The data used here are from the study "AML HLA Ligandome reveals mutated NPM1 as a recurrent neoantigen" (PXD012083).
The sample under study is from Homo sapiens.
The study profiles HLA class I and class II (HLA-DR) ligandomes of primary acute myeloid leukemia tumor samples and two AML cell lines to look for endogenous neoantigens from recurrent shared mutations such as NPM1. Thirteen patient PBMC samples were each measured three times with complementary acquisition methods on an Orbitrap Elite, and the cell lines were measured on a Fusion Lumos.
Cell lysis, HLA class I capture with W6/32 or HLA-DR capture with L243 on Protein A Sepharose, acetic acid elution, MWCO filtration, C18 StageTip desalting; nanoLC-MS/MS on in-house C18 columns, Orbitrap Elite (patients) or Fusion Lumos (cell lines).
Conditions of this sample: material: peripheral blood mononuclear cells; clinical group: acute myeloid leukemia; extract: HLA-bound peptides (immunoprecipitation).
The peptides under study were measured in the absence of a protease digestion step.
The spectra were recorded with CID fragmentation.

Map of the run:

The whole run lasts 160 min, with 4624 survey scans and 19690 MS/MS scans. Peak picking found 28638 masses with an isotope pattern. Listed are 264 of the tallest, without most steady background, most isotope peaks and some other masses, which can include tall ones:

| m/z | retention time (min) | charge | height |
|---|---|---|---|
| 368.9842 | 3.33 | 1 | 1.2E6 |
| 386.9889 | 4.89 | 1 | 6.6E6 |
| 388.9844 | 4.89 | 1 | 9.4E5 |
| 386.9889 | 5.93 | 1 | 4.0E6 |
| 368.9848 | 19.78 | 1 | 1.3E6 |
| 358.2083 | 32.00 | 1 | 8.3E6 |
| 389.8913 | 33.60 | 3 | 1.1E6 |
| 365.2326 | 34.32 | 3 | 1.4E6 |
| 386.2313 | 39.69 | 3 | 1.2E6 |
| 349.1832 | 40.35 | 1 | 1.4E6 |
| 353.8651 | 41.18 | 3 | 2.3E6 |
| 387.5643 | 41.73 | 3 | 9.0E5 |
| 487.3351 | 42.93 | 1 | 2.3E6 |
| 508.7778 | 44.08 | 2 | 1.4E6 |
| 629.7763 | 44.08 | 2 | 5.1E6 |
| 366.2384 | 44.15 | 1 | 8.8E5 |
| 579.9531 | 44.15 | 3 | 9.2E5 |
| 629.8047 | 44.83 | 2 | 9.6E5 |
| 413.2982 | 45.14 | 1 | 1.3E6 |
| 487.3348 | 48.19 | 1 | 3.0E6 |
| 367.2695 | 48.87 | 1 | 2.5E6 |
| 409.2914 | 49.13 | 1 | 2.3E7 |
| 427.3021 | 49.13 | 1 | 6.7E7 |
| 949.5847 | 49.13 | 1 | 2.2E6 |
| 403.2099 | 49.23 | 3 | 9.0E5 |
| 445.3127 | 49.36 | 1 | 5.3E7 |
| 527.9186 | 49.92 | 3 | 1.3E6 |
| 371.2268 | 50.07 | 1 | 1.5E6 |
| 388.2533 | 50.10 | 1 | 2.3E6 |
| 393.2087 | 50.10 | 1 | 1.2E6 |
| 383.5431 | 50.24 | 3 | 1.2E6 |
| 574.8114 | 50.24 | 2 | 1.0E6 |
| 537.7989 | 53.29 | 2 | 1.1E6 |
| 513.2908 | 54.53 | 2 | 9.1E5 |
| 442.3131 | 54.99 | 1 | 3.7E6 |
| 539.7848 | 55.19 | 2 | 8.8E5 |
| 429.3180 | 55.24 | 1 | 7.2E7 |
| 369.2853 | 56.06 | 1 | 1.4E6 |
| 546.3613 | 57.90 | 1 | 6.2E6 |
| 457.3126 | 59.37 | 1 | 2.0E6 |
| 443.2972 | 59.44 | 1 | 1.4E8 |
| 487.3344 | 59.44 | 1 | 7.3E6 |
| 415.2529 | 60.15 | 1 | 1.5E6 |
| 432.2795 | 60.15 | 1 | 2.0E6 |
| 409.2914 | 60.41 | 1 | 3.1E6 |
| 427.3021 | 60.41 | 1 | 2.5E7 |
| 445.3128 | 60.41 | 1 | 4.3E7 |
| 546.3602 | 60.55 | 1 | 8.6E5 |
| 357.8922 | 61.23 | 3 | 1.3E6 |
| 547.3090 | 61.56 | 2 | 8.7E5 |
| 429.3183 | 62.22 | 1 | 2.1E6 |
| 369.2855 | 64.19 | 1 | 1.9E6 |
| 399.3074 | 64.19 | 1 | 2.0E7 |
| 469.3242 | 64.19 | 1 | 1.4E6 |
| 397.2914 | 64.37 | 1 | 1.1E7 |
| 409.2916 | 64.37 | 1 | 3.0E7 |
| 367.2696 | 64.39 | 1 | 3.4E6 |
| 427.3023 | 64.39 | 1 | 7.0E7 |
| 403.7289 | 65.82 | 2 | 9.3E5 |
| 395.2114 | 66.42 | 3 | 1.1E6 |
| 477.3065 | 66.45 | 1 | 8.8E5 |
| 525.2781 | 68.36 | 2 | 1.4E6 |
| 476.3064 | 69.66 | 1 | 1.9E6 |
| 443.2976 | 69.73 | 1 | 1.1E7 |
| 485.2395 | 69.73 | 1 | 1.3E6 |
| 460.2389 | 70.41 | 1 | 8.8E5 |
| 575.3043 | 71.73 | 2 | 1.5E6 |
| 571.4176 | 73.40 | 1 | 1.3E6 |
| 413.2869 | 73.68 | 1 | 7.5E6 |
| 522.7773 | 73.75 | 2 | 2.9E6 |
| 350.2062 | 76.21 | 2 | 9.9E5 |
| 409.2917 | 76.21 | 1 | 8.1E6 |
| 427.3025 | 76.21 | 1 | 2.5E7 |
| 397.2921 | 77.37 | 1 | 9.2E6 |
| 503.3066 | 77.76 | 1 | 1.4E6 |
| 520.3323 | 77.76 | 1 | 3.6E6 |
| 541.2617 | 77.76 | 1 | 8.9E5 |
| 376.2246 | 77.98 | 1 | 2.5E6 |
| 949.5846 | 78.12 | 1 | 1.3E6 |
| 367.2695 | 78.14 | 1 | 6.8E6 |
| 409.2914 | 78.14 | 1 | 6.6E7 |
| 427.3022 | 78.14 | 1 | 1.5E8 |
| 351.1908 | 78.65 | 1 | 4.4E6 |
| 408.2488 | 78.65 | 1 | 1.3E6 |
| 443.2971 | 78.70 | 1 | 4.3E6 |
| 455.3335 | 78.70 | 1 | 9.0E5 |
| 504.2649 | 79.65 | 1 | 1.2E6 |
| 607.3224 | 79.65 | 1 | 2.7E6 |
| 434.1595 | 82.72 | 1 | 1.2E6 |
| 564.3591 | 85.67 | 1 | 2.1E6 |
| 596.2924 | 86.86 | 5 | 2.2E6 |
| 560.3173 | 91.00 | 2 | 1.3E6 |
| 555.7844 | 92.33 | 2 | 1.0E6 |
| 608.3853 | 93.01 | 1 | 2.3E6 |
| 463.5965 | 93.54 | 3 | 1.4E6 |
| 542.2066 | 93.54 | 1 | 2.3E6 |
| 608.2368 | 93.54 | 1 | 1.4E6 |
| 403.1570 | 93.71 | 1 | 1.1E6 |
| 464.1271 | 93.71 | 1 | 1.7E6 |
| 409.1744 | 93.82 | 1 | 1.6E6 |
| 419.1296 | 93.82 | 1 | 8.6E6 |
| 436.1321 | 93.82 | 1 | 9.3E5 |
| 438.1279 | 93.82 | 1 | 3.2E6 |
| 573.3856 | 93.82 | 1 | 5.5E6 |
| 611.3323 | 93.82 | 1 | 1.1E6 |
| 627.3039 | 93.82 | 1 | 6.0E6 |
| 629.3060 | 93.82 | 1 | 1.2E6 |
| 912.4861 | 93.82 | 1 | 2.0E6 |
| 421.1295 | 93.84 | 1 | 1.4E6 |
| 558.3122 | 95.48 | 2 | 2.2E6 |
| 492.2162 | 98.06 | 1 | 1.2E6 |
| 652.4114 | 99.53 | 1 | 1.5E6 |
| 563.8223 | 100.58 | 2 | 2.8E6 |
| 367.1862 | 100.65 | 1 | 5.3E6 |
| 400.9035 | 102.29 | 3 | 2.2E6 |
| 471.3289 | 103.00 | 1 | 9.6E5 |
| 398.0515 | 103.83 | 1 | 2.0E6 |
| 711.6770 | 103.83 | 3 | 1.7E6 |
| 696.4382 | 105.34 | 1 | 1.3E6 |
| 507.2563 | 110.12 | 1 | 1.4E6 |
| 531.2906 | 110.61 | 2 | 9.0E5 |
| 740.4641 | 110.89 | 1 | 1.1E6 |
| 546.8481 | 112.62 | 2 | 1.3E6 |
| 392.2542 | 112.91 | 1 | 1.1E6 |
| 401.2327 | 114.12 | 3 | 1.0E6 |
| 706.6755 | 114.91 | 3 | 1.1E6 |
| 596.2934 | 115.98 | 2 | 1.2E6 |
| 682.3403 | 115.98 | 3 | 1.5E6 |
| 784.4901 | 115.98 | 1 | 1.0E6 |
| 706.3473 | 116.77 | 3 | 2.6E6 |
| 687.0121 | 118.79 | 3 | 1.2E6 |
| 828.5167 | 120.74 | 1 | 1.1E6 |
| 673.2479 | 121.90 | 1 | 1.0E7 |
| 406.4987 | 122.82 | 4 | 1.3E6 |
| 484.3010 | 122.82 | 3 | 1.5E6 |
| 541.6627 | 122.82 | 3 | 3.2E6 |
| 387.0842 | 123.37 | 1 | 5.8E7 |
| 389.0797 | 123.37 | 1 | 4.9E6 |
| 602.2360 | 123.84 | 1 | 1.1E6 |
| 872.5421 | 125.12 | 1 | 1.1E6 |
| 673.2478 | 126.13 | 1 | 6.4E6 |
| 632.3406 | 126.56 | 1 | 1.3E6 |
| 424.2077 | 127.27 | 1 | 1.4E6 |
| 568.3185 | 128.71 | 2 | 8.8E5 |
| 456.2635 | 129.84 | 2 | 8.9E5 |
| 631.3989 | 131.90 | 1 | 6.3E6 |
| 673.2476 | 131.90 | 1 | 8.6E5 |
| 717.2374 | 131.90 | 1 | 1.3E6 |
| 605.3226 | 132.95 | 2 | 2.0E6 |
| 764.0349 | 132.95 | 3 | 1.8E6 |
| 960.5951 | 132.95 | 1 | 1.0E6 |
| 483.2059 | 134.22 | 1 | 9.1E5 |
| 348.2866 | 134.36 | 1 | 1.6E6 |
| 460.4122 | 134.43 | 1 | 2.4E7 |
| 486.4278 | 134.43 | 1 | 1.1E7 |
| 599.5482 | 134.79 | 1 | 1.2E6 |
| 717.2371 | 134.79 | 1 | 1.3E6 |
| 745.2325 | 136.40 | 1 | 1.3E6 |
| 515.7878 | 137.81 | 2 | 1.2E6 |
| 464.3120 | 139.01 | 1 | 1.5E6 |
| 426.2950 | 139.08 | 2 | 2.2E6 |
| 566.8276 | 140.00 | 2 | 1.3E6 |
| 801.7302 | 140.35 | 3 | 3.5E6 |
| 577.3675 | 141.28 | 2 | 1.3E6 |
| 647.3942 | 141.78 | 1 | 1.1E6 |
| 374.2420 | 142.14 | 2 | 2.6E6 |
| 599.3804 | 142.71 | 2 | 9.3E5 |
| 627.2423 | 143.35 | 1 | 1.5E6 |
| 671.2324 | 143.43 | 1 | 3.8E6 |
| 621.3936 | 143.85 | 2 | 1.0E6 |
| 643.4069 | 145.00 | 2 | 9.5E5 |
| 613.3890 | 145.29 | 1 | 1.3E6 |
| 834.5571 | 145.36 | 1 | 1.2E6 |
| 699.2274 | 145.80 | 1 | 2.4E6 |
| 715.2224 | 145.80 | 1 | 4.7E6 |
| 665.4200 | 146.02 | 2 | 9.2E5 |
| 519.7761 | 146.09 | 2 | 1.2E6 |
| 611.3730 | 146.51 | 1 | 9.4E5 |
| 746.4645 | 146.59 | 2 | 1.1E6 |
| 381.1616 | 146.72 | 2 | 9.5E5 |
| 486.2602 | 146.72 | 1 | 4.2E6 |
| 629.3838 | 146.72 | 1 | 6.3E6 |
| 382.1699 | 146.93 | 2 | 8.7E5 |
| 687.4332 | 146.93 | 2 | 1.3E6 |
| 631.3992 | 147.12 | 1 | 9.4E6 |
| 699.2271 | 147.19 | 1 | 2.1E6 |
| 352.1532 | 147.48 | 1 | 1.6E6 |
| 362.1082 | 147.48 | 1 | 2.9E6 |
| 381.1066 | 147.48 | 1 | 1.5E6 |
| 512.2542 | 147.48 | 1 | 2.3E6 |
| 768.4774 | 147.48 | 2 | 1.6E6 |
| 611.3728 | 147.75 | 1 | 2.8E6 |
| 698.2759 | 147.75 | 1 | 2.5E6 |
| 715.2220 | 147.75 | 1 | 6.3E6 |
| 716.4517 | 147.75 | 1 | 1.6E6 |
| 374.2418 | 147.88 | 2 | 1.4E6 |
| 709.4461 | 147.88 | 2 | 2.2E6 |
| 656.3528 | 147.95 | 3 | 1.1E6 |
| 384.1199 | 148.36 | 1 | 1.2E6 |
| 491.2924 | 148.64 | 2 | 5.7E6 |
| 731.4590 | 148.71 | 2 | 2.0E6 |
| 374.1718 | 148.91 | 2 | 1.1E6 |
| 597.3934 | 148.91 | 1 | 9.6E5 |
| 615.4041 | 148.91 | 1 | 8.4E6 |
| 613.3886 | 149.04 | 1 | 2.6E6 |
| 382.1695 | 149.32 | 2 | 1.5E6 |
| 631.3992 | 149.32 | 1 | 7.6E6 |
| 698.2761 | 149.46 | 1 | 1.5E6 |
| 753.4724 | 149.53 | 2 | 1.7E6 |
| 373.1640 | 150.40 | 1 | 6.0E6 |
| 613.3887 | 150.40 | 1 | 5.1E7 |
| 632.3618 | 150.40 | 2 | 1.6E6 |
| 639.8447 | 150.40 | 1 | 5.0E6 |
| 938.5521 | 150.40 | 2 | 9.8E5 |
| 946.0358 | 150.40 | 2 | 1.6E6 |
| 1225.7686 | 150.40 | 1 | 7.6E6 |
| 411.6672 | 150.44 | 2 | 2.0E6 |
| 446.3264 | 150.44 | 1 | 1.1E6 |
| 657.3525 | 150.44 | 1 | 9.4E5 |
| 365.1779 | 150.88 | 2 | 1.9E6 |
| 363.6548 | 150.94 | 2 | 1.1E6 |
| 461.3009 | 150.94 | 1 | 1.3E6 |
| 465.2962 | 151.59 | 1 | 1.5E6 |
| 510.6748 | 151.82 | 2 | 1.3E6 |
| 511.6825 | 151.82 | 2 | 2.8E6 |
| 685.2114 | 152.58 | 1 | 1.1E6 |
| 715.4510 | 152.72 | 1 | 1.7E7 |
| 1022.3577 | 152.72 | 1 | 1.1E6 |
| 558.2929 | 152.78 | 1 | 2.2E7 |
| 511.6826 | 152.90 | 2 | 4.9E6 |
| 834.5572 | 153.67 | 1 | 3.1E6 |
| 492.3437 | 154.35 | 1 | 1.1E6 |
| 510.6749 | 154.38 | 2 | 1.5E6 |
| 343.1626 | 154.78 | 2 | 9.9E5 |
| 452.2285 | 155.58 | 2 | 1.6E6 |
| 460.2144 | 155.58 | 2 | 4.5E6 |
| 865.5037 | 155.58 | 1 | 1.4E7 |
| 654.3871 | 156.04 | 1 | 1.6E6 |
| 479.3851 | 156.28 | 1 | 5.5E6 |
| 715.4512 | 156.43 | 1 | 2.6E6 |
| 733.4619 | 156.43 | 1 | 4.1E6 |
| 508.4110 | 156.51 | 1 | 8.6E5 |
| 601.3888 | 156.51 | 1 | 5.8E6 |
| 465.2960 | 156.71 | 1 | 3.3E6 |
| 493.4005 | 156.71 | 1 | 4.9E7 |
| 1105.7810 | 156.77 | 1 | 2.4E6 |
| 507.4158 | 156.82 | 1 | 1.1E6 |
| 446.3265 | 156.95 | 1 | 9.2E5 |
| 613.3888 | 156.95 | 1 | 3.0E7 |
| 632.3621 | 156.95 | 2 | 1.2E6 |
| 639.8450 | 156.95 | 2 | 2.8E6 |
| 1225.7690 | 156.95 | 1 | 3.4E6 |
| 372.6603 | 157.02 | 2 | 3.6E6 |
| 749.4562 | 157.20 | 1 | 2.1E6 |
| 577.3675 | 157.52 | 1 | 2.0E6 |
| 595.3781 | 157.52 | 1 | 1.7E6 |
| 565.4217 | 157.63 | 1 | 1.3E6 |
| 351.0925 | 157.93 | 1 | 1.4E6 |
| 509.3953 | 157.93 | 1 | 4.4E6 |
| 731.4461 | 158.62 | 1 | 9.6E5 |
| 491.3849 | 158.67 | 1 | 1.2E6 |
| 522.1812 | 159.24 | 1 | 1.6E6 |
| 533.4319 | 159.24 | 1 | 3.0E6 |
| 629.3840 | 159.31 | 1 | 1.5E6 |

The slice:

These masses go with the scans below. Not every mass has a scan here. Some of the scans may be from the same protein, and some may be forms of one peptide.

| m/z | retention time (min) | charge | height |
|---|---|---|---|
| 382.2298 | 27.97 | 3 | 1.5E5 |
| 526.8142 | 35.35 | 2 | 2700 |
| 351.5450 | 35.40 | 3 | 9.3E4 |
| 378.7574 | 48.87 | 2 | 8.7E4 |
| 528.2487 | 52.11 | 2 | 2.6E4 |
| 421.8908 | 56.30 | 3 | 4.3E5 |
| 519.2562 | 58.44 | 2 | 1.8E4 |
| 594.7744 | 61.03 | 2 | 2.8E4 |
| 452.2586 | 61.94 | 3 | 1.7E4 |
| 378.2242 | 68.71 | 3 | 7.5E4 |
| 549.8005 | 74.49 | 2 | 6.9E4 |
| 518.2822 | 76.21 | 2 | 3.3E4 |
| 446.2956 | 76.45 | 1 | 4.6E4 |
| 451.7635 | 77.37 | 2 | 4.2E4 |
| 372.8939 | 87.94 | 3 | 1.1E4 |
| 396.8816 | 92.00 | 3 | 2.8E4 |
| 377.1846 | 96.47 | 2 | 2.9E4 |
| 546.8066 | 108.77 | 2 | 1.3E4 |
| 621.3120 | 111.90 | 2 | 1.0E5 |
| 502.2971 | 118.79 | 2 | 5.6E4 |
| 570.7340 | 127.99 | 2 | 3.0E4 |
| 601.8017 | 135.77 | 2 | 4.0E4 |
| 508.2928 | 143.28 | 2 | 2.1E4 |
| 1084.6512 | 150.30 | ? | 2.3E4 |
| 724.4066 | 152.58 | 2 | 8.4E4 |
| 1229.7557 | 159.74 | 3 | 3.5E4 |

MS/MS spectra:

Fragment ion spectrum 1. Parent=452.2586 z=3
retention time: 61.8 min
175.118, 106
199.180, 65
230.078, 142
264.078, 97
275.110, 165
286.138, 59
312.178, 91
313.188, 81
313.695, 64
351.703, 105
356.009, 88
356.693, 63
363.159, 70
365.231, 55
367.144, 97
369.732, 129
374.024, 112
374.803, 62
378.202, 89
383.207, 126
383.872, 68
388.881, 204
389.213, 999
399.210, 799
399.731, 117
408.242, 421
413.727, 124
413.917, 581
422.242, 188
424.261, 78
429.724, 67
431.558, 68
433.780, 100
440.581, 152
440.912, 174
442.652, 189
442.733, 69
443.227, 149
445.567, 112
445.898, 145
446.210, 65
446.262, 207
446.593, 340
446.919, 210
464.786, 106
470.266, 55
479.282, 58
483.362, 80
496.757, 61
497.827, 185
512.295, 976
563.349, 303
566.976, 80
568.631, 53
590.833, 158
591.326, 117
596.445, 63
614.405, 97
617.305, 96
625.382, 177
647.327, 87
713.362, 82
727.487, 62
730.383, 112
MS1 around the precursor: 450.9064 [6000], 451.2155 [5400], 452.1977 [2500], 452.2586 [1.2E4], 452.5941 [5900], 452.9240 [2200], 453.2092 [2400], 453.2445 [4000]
Top hit: DNMKKIILSHR
Certainty: near certain, 99%
Protein: Monoacylglycerol lipase ABHD2 (ABHD2, P08910)
Annotated peaks: {"y1": 175.118, "y2": 312.178, "y3": 399.210, "y4": 512.295, "y5": 625.382, "y5^2": 313.188, "y6^2": 369.732, "y7^2": 433.780, "y8^2": 497.827, "y9^2": 563.349, "y10^3": 413.917, "b2": 230.078, "b5": 617.305, "b6": 730.383, "b7^2": 422.242, "b10^2": 590.833, "b6-NH3": 713.362, "b6-H2O^2": 356.693, "b7-NH3^2": 413.727, "b8-NH3^2": 470.266, "parent-H2O^3": 446.262, "int KKII": 483.362}

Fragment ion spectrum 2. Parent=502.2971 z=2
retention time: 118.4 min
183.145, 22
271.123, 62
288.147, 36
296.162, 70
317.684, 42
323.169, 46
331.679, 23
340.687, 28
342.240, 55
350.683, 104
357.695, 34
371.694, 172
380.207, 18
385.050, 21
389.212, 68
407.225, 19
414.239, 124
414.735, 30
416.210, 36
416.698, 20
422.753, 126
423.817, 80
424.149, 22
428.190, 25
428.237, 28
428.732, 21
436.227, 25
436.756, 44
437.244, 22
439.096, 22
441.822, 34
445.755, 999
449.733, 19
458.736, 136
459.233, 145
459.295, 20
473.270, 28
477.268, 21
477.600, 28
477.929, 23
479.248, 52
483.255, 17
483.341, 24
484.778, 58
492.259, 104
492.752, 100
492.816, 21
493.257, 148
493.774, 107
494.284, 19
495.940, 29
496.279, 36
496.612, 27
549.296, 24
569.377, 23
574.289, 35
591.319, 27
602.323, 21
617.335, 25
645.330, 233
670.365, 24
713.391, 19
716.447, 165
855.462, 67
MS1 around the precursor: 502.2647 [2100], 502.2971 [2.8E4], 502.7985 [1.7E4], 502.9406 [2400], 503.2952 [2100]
Top hit: MRFRAPLL
Certainty: near certain, 99%
Protein: Coiled-coil domain-containing protein 97 (CCDC97, Q96F63)
Annotated peaks: {"y3": 342.240, "y5": 569.377, "y6": 716.447, "b2": 288.147, "b4": 591.319, "b4^2": 296.162, "b5^2": 331.679, "b6^2": 380.207, "b7^2": 436.756, "b2-NH3": 271.123, "b4-NH3": 574.289, "b5-NH3": 645.330, "b5-NH3^2": 323.169, "b6-NH3^2": 371.694, "b7-NH3": 855.462, "b7-NH3^2": 428.237, "a3": 407.225, "parent-NH3^2": 493.774}

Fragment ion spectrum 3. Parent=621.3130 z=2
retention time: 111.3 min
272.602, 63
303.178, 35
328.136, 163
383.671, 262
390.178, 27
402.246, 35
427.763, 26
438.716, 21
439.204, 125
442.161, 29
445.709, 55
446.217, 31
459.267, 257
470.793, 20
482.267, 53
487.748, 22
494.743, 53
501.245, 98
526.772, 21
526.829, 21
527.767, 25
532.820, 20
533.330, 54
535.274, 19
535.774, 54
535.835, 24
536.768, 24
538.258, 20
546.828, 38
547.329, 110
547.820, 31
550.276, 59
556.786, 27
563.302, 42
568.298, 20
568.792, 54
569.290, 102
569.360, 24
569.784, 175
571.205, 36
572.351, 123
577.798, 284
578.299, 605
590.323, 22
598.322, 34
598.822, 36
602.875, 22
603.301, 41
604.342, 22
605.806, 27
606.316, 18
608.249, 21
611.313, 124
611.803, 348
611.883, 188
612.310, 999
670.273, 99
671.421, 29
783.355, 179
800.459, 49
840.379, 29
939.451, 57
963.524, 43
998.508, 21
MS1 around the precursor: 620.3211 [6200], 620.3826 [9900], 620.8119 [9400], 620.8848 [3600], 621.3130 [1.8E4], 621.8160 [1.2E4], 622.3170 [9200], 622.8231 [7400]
Top hit: DYYEVLGVQR
Certainty: near certain, 99%
Protein: DnaJ homolog subfamily B member 6 (DNAJB6, O75190)
Annotated peaks: {"y2": 303.178, "y3": 402.246, "y4": 459.267, "y5": 572.351, "y6": 671.421, "y7": 800.459, "y8": 963.524, "y8^2": 482.267, "b3": 442.161, "b4": 571.205, "b5": 670.273, "b6": 783.355, "b7": 840.379, "b8": 939.451, "parent-H2O^2": 612.310}

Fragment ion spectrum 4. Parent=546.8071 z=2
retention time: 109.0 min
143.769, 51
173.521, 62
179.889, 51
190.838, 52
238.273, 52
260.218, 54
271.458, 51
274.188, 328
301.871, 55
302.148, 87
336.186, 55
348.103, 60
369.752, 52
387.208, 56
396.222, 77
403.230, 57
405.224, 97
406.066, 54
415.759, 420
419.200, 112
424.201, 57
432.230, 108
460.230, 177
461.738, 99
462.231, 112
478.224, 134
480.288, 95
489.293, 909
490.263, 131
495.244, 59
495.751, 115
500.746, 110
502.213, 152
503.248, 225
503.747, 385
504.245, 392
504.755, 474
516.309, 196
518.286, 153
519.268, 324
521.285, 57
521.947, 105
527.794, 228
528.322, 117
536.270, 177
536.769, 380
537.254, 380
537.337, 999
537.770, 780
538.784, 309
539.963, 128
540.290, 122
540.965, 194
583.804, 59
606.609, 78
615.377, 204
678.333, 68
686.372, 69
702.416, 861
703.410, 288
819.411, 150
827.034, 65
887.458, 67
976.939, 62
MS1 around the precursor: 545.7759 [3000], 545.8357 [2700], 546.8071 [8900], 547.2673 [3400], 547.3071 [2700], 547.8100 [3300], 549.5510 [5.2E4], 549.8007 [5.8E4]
Top hit: DFKSVLEVR
Certainty: near certain, 99%
Protein: Syntaxin-5 (STX5, Q13190)
Annotated peaks: {"y2": 274.188, "y3": 403.230, "y4": 516.309, "y5": 615.377, "y6": 702.416, "y7^2": 415.759, "y8^2": 489.293, "b4": 478.224, "y8-H2O^2": 480.288}

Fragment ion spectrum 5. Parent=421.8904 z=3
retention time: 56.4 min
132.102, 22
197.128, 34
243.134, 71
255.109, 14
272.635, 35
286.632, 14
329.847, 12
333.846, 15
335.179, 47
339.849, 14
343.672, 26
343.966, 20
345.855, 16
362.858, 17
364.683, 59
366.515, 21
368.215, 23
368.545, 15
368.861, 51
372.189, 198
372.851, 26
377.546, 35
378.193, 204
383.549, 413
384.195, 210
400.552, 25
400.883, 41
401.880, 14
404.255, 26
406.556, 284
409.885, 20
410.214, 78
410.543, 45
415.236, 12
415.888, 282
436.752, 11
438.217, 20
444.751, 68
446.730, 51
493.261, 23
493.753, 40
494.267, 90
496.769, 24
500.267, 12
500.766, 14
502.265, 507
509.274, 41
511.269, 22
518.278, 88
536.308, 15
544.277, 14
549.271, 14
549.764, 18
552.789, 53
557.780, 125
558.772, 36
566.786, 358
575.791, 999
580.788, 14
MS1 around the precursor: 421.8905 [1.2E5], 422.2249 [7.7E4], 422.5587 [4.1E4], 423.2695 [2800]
Top hit: DRYHRFKEL
Certainty: near certain, 99%
Protein: Spectrin alpha chain, non-erythrocytic 1 (SPTAN1, Q13813)
Annotated peaks: {"y1": 132.102, "y4": 536.308, "y6^2": 415.236, "y7^2": 496.769, "y8^3": 383.549, "b4^2": 286.632, "b5^2": 364.683, "b6^2": 438.217, "b7^2": 502.265, "b8^2": 566.786, "y2-H2O": 243.134, "b2-NH3": 255.109, "b7-H2O^2": 493.261, "b7-NH3^2": 493.753, "b8-H2O^2": 557.780, "parent-H2O^3": 415.888}

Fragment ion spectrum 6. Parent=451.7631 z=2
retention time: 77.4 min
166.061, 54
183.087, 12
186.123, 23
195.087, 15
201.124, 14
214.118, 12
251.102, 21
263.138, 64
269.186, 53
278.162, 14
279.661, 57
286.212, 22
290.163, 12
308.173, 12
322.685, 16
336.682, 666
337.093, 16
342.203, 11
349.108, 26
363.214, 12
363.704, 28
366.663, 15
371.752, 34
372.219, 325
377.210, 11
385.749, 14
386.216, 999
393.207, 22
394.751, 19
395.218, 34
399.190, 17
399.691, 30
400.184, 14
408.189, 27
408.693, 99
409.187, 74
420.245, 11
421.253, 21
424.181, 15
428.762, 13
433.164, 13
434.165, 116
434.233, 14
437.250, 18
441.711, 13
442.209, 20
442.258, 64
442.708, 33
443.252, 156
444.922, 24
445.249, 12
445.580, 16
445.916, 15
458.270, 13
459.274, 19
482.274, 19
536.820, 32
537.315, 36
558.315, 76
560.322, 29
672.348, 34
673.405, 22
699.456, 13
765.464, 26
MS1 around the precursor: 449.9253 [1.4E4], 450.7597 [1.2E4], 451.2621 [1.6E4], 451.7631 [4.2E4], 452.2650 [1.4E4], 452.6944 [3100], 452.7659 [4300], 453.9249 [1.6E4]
Top hit: HGLIHNVL
Certainty: near certain, 99%
Protein: F-box/LRR-repeat protein 5 (FBXL5, Q9UKA1)
Annotated peaks: {"y4": 482.274, "y7": 765.464, "b2": 195.087, "b3": 308.173, "b4": 421.253, "b5": 558.315, "b5^2": 279.661, "b6": 672.348, "b6^2": 336.682, "b7^2": 386.216, "b3-H2O": 290.163, "b7-H2O^2": 377.210, "parent-NH3^2": 443.252, "int NV-CO": 186.123, "int NV": 214.118}

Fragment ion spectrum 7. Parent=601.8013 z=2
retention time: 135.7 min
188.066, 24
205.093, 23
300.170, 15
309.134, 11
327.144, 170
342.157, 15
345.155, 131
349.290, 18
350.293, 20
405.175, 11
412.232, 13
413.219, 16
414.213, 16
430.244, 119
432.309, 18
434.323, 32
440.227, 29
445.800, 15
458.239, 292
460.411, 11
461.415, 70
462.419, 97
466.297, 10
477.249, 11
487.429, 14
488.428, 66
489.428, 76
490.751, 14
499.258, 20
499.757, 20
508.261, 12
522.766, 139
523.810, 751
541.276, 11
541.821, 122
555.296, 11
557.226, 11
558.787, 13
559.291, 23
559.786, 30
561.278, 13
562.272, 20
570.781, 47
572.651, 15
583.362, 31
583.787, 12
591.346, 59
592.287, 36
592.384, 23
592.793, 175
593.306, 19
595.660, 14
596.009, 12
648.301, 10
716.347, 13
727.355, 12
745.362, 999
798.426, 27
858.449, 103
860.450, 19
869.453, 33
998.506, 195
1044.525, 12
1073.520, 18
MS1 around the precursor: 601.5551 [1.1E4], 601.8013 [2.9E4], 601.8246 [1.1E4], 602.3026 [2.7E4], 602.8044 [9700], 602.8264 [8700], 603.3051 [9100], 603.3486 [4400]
Top hit: GTWLPSRAEW
Certainty: near certain, 99%
Protein: L-aminoadipate-semialdehyde dehydrogenase-phosphopantetheinyl transferase (AASDHPPT, Q9NRN7)
Annotated peaks: {"y3": 405.175, "y4": 561.278, "y6": 745.362, "y7": 858.449, "y8": 1044.525, "y8^2": 522.766, "b3": 345.155, "b4": 458.239, "b5": 555.296, "b7": 798.426, "b8": 869.453, "b9": 998.506, "b9^2": 499.757, "y6-H2O": 727.355, "b3-H2O": 327.144, "b4-H2O": 440.227, "b9-H2O^2": 490.751, "a4": 430.244, "parent-H2O^2": 592.793, "int WL": 300.170, "int PSRA": 412.232, "int PSRAE": 541.276}

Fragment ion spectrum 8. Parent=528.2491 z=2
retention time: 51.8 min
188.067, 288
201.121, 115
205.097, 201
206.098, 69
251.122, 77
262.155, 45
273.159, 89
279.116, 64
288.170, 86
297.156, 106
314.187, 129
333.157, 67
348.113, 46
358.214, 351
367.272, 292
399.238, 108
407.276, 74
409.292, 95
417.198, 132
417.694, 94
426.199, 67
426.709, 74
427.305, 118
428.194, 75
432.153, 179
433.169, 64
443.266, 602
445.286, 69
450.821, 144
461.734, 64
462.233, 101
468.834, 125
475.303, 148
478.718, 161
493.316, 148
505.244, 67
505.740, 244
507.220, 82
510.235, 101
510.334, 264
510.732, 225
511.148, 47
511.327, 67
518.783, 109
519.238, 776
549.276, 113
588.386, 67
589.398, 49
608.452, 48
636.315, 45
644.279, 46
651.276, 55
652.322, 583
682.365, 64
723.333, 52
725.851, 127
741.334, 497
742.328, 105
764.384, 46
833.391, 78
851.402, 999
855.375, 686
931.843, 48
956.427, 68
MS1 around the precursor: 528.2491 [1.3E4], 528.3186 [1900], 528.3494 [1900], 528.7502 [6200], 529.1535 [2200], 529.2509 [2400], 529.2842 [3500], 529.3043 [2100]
Top hit: VTNPHSSQW
Certainty: near certain, 99%
Protein: Growth arrest and DNA damage-inducible protein GADD45 alpha (GADD45A, P24522)
Annotated peaks: {"y1": 205.097, "y2": 333.157, "y4": 507.220, "y5": 644.279, "y6": 741.334, "y7": 855.375, "y7^2": 428.194, "y8": 956.427, "y8^2": 478.718, "b2": 201.121, "b5": 549.276, "b6": 636.315, "b7": 723.333, "b8": 851.402, "b8^2": 426.199, "b3-H2O": 297.156, "b8-H2O": 833.391, "b8-H2O^2": 417.198, "b8-NH3^2": 417.694, "parent-H2O^2": 519.238}

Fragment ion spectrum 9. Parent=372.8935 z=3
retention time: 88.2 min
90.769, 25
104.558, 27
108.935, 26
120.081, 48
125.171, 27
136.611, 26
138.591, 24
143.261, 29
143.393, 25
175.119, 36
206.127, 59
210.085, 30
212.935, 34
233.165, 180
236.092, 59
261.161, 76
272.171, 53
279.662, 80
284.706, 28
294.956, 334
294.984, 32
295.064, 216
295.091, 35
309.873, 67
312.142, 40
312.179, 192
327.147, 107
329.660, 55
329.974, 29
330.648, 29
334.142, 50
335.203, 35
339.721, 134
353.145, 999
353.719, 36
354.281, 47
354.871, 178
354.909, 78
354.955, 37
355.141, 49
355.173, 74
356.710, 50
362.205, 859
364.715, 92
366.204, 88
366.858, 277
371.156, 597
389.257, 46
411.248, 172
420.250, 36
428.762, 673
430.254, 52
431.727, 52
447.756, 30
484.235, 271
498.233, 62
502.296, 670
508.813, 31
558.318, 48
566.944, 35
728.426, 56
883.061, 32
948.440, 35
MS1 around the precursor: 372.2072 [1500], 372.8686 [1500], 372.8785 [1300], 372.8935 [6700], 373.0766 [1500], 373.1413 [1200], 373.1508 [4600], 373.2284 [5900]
Top hit: IFKGIFVHR
Certainty: near certain, 99%
Protein: Cohesin subunit SA-1 (STAG1, Q8WVM7)
Annotated peaks: {"y1": 175.119, "y2": 312.179, "y3": 411.248, "y3^2": 206.127, "y4": 558.318, "y4^2": 279.662, "y6": 728.426, "y6^2": 364.715, "y7^2": 428.762, "y8^2": 502.296, "y8^3": 335.203, "b2": 261.161, "b3": 389.257, "b6^2": 353.719, "y7-NH3^2": 420.250, "a2": 233.165, "F immonium": 120.081}

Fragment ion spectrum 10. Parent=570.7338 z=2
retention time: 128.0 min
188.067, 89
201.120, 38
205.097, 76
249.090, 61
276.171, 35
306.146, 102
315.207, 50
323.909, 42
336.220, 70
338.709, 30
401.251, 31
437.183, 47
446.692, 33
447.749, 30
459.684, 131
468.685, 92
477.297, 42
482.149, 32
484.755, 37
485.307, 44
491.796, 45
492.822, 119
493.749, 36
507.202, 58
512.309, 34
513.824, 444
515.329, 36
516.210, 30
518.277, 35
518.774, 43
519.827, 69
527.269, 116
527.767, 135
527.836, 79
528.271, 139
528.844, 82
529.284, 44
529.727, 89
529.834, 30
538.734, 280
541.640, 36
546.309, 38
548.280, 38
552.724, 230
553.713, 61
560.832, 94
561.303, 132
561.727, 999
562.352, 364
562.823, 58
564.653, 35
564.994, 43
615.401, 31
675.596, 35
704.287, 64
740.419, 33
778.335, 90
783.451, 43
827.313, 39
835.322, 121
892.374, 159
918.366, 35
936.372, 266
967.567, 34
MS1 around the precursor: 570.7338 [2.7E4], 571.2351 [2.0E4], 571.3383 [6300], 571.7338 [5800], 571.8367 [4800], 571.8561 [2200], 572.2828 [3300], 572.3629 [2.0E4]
Top hit: M[Oxidation]TNGFHMTW
Certainty: near certain, 99%
Protein: Tubulin polyglutamylase complex subunit 2 (TPGS2, Q68CL5)
Annotated peaks: {"y1": 205.097, "y2": 306.146, "y3": 437.183, "y6": 778.335, "y7": 892.374, "y7^2": 446.692, "b2": 249.090, "b6": 704.287, "b7": 835.322, "b8": 936.372, "b8^2": 468.685, "b8-H2O": 918.366, "b8-H2O^2": 459.684, "parent-CH4SO^2": 538.734, "parent-H2O^2": 561.727}

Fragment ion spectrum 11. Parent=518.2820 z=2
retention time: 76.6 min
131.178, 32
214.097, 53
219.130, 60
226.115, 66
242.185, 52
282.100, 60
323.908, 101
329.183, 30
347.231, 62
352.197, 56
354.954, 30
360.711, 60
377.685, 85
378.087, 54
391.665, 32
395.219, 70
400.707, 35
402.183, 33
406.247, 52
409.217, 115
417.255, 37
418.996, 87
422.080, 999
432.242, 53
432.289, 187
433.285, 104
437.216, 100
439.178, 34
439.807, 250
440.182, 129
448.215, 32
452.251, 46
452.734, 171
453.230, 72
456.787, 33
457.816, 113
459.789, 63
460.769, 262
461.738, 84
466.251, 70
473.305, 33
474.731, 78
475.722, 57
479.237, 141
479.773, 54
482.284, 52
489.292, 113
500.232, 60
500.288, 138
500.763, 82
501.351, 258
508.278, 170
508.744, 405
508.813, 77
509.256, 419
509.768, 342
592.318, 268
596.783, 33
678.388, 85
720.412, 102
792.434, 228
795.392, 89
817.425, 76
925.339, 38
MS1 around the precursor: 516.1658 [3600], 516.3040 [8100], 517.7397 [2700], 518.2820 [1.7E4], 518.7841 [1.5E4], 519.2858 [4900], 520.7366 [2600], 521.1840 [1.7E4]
Top hit: unknown

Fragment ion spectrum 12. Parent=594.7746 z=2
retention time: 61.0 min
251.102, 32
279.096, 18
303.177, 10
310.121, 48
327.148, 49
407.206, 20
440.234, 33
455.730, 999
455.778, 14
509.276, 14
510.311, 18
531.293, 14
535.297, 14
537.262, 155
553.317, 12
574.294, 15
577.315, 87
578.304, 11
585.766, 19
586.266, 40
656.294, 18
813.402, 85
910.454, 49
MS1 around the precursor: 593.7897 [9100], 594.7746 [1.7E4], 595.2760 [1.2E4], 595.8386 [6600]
Top hit: DYPPEFHQR
Certainty: near certain, 99%
Protein: YTH domain-containing protein 1 (YTHDC1, Q96MU7)
Annotated peaks: {"y2": 303.177, "y3": 440.234, "y6": 813.402, "y6^2": 407.206, "y7": 910.454, "y7^2": 455.730, "y8^2": 537.262, "b2": 279.096, "a2": 251.102, "parent-H2O^2": 585.766, "parent-NH3^2": 586.266}

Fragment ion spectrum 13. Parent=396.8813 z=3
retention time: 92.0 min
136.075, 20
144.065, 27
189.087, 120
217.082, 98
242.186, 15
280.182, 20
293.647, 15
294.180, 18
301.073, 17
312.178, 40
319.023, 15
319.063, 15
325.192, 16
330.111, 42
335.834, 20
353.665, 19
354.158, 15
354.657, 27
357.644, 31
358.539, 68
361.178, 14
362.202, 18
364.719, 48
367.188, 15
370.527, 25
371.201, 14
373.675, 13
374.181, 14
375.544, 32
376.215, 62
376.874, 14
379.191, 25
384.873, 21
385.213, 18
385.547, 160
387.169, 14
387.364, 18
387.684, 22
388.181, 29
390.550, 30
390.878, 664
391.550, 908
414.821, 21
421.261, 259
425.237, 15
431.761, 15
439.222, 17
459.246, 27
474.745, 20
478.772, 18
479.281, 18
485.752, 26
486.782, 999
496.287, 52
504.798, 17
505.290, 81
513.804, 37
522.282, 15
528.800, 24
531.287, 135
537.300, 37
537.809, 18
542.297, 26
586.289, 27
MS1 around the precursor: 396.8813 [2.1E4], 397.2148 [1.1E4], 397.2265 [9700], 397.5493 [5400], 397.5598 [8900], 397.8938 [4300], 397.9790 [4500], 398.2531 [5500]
Top hit: DTMIRIFHR
Certainty: near certain, 99%
Protein: Protein S100-Z (S100Z, Q8WXG8)
Annotated peaks: {"y2": 312.178, "y3": 459.246, "y5^2": 364.719, "y6^2": 421.261, "y7^2": 486.782, "y8^2": 537.300, "y8^3": 358.539, "b2": 217.082, "b3-H2O": 330.111, "a2": 189.087, "parent-H2O^3": 390.878}

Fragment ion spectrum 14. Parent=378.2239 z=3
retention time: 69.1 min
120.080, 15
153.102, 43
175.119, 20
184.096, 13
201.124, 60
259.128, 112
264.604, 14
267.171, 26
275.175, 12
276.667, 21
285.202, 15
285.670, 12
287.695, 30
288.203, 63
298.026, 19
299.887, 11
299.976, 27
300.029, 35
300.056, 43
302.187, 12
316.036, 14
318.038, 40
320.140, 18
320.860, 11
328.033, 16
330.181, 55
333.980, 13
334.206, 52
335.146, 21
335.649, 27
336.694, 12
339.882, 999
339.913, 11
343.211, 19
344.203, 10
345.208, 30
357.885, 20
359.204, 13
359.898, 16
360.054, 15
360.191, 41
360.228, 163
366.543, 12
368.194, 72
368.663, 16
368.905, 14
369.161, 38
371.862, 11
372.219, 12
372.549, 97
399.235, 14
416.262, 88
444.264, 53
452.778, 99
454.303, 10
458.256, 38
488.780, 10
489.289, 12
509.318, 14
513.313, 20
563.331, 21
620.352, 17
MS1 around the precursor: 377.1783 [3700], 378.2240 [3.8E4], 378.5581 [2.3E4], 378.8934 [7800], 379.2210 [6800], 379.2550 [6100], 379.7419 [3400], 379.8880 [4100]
Top hit: DIRKGFQLR
Certainty: near certain, 99%
Protein: Inverted formin-2 (INF2, Q27J81)
Annotated peaks: {"y1": 175.119, "y2": 288.203, "y3": 416.262, "y4": 563.331, "y5": 620.352, "y7^2": 452.778, "y7^3": 302.187, "y8^2": 509.318, "y8^3": 339.882, "b4": 513.313, "b5^2": 285.670, "b6^2": 359.204, "y3-NH3": 399.235, "y7-NH3^2": 444.264, "b3-NH3": 368.194, "b5-H2O^2": 276.667, "a2": 201.124, "parent-H2O^3": 372.219, "parent-NH3^3": 372.549, "F immonium": 120.080}

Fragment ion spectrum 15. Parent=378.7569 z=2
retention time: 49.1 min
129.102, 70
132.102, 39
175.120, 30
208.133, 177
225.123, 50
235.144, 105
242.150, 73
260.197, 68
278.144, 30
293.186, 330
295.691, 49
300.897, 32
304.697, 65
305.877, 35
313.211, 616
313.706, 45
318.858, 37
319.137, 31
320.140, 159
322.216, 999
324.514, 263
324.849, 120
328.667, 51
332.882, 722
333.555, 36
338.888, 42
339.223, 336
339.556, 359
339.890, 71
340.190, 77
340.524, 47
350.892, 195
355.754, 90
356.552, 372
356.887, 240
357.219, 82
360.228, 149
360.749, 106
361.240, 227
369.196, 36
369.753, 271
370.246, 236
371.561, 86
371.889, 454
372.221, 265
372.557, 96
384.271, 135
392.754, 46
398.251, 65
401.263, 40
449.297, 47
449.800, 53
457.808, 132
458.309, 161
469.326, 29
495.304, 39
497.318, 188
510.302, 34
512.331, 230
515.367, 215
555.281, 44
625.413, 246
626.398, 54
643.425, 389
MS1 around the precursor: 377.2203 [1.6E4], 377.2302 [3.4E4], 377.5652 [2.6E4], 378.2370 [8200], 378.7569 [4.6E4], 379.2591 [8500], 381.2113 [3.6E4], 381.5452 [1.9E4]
Top hit: none found

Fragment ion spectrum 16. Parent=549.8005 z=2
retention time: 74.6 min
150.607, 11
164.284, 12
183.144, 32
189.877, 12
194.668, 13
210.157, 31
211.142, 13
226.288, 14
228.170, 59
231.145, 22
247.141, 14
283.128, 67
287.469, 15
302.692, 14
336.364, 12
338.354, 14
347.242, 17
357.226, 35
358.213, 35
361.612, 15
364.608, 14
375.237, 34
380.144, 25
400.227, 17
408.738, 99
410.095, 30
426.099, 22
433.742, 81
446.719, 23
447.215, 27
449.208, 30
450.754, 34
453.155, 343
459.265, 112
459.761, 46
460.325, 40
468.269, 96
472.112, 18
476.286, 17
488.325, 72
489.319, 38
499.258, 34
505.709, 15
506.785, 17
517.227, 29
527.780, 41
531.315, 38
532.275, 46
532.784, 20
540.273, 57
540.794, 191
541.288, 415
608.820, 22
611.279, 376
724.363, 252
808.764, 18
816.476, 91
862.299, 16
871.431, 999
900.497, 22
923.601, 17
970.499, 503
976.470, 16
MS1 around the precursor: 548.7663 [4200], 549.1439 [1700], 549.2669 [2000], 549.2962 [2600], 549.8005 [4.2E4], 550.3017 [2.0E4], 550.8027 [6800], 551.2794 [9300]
Top hit: KVFLGRDTY
Certainty: near certain, 99%
Protein: Asparagine synthetase [glutamine-hydrolyzing] (ASNS, P08243)
Annotated peaks: {"y2": 283.128, "y5": 611.279, "y6": 724.363, "y7": 871.431, "y8": 970.499, "b2": 228.170, "b3": 375.237, "b4": 488.325, "b7": 816.476, "b7^2": 408.738, "b8^2": 459.265, "y3-H2O": 380.144, "b2-H2O": 210.157, "b2-NH3": 211.142, "b3-H2O": 357.226, "b3-NH3": 358.213, "b7-NH3^2": 400.227, "b8-NH3": 900.497, "b8-NH3^2": 450.754, "a3": 347.242, "a4": 460.325, "parent-H2O^2": 540.794, "parent-NH3^2": 541.288}

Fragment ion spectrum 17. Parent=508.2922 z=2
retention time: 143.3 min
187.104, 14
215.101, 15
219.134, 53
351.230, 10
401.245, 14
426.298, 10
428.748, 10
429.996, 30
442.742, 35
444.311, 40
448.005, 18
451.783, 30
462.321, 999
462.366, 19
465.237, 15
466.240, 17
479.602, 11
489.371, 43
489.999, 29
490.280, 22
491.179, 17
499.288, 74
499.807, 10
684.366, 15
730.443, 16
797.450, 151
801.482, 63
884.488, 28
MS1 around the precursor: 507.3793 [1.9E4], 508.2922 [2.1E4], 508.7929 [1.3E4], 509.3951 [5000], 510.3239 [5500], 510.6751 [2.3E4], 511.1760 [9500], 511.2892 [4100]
Top hit: DVAERLLSL
Certainty: near certain, 99%
Protein: Maestro heat-like repeat-containing protein family member 1 (MROH1, Q8NDA8)
Annotated peaks: {"y2": 219.134, "y6": 730.443, "y7": 801.482, "y7^2": 401.245, "b2": 215.101, "b6": 684.366, "b7": 797.450, "b8": 884.488, "b8^2": 442.742, "parent-H2O^2": 499.288}

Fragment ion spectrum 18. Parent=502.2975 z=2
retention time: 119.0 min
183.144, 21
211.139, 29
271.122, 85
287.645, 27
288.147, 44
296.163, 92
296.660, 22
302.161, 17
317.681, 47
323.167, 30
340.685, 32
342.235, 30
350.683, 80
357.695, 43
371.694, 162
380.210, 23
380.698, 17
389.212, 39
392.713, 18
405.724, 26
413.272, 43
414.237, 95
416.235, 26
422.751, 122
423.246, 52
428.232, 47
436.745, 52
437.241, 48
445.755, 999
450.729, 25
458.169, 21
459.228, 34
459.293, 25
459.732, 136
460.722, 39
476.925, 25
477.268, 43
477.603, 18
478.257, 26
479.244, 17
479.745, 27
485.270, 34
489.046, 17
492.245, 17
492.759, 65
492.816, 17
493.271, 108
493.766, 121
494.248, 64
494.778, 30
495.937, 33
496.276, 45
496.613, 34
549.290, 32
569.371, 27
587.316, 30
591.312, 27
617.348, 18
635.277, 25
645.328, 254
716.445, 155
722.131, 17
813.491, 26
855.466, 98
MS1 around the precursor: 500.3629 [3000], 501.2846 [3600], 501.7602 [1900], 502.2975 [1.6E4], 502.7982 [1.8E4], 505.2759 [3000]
Same precursor as scan 2. The peaks in common include scan 2's b2, b4, b4^2, b7^2, y3, y5 and y6.
Top hit: MRFRAPLL
Certainty: near certain, 99%
Protein: Coiled-coil domain-containing protein 97 (CCDC97, Q96F63)
Annotated peaks: {"y3": 342.235, "y4": 413.272, "y5": 569.371, "y6": 716.445, "b2": 288.147, "b4": 591.312, "b4^2": 296.163, "b7^2": 436.745, "b2-NH3": 271.122, "b4-NH3^2": 287.645, "b5-NH3": 645.328, "b5-NH3^2": 323.167, "b6-NH3^2": 371.694, "b7-NH3": 855.466, "b7-NH3^2": 428.232}

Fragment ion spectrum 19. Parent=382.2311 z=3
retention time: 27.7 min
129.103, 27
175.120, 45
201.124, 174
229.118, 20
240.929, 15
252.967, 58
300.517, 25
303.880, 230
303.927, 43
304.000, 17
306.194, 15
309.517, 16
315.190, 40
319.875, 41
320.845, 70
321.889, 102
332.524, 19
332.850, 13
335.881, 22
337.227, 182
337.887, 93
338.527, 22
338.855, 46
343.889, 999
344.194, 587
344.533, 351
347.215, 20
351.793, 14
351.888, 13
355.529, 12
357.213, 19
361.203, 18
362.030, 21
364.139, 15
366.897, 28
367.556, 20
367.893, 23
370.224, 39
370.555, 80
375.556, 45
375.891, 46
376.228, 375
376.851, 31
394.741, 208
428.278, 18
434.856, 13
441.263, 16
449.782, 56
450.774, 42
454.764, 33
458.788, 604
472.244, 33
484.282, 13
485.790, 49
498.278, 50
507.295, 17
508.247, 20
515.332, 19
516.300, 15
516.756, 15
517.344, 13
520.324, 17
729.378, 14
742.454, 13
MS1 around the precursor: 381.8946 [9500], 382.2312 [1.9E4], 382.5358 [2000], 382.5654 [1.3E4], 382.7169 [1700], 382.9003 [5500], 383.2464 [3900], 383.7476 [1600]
Top hit: DLKDRTIKR
Certainty: near certain, 99%
Protein: Heterogeneous nuclear ribonucleoprotein U-like protein 1 (HNRNPUL1, Q9BUJ2)
Annotated peaks: {"y1": 175.120, "y4": 517.344, "y5^2": 337.227, "y6^2": 394.741, "y7^2": 458.788, "y7^3": 306.194, "y8^2": 515.332, "y8^3": 343.889, "b2": 229.118, "b3": 357.213, "b4": 472.244, "b8^2": 485.790, "y7-H2O^2": 449.782, "a2": 201.124, "parent-H2O^3": 376.228}

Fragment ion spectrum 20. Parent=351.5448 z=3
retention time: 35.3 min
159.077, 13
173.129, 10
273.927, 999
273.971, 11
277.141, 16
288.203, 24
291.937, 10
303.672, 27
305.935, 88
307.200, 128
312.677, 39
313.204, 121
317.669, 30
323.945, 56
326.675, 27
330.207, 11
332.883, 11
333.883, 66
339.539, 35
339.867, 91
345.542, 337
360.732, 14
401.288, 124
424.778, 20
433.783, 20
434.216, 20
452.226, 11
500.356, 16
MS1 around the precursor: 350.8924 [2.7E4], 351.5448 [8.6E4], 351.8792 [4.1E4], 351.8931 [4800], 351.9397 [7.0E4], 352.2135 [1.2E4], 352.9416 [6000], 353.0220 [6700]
Top hit: DAKHTVILR
Certainty: near certain, 99%
Protein: Beta-1-syntrophin (SNTB1, Q13884)
Annotated peaks: {"y2": 288.203, "y3": 401.288, "y4": 500.356, "y7^2": 433.783, "y8^3": 313.204, "b4": 452.226, "b5^2": 277.141, "b6^2": 326.675, "y6-H2O^2": 360.732, "y7-H2O^2": 424.778, "b4-H2O": 434.216, "b6-H2O^2": 317.669, "a2": 159.077, "parent-H2O^3": 345.542}

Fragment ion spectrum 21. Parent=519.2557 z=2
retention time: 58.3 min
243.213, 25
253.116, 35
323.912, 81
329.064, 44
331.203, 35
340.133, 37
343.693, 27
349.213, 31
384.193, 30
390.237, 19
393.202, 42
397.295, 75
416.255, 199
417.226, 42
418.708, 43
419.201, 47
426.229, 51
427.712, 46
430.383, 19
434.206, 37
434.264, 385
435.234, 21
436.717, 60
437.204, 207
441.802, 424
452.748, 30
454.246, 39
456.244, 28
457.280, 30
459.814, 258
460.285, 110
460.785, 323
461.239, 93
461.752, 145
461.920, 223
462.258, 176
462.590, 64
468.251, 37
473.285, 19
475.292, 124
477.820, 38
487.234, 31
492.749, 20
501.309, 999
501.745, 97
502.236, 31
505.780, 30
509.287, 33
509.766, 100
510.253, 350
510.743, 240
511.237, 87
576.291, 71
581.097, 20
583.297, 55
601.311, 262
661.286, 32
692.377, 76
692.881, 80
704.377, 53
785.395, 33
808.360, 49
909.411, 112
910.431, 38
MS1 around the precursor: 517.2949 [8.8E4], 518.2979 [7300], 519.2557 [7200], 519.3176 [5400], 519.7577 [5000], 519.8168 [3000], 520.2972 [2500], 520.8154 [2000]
Top hit: KTFSHPSSF
Certainty: near certain, 99%
Protein: Zinc finger protein 709 (ZNF709, Q8N972)
Annotated peaks: {"y2": 253.116, "y4": 437.204, "y7": 808.360, "y8": 909.411, "b5": 601.311, "b7": 785.395, "b7^2": 393.202, "b8^2": 436.717, "b5-H2O": 583.297, "b7-H2O^2": 384.193, "b8-H2O^2": 427.712, "parent-H2O^2": 510.253, "parent-NH3^2": 510.743}

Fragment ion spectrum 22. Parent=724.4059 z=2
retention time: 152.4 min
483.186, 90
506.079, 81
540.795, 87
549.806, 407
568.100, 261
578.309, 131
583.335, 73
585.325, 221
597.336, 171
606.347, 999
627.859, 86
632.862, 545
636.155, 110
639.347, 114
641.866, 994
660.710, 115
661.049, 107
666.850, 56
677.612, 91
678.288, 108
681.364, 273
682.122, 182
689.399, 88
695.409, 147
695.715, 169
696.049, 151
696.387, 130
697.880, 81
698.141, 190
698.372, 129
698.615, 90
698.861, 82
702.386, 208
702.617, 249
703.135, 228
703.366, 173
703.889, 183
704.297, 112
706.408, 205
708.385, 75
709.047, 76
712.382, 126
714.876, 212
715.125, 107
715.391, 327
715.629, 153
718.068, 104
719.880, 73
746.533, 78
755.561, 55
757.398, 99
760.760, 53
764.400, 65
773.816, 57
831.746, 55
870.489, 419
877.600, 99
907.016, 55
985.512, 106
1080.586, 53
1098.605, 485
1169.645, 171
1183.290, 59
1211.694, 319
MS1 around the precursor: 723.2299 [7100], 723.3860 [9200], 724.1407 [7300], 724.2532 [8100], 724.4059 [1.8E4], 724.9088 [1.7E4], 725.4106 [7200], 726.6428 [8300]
Top hit: AVIDKETIDLLAF
Certainty: near certain, 99%
Protein: Splicing regulator SDE2 (SDE2, Q6IQ49)
Annotated peaks: {"y5": 578.309, "y11^2": 639.347, "b7": 757.398, "b8": 870.489, "b9": 985.512, "b10": 1098.605, "b10^2": 549.806, "b11": 1211.694, "b11^2": 606.347, "b12^2": 641.866, "b10-H2O": 1080.586, "b10-H2O^2": 540.795, "b11-H2O^2": 597.336, "b12-H2O^2": 632.862, "parent-H2O^2": 715.391}

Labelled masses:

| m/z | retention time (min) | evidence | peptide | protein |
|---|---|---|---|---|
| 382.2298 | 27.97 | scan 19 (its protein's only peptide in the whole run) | DLKDRTIKR | HNRNPUL1 (rests on one peptide) |
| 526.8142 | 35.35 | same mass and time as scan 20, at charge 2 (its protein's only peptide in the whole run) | DAKHTVILR | SNTB1 (rests on one peptide) |
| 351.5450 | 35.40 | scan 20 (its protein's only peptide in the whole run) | DAKHTVILR | SNTB1 (rests on one peptide) |
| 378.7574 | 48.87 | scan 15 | unknown | - |
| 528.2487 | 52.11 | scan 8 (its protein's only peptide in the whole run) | VTNPHSSQW | GADD45A (rests on one peptide) |
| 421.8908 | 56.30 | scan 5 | DRYHRFKEL | SPTAN1 |
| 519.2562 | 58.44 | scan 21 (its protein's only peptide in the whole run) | KTFSHPSSF | ZNF709 (rests on one peptide) |
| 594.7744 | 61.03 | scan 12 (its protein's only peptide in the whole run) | DYPPEFHQR | YTHDC1 (rests on one peptide) |
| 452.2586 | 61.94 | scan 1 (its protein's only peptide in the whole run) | DNMKKIILSHR | ABHD2 (rests on one peptide) |
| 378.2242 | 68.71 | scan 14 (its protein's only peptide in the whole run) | DIRKGFQLR | INF2 (rests on one peptide) |
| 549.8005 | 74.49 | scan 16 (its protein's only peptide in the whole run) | KVFLGRDTY | ASNS (rests on one peptide) |
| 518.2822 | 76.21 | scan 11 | unknown | - |
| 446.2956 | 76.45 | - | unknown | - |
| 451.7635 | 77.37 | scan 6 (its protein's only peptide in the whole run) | HGLIHNVL | FBXL5 (rests on one peptide) |
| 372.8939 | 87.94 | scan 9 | IFKGIFVHR | STAG1 |
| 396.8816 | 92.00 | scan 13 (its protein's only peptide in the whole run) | DTMIRIFHR | S100Z (rests on one peptide) |
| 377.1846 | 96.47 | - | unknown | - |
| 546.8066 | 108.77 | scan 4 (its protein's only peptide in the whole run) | DFKSVLEVR | STX5 (rests on one peptide) |
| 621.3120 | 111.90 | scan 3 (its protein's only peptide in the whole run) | DYYEVLGVQR | DNAJB6 (rests on one peptide) |
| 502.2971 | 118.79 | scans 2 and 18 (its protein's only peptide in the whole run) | MRFRAPLL | CCDC97 (rests on one peptide) |
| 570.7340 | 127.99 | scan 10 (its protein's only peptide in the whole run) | M[Oxidation]TNGFHMTW | TPGS2 (rests on one peptide) |
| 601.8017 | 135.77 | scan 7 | GTWLPSRAEW | AASDHPPT |
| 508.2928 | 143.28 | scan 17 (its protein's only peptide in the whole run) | DVAERLLSL | MROH1 (rests on one peptide) |
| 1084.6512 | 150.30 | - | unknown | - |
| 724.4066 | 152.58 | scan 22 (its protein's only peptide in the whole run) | AVIDKETIDLLAF | SDE2 (rests on one peptide) |
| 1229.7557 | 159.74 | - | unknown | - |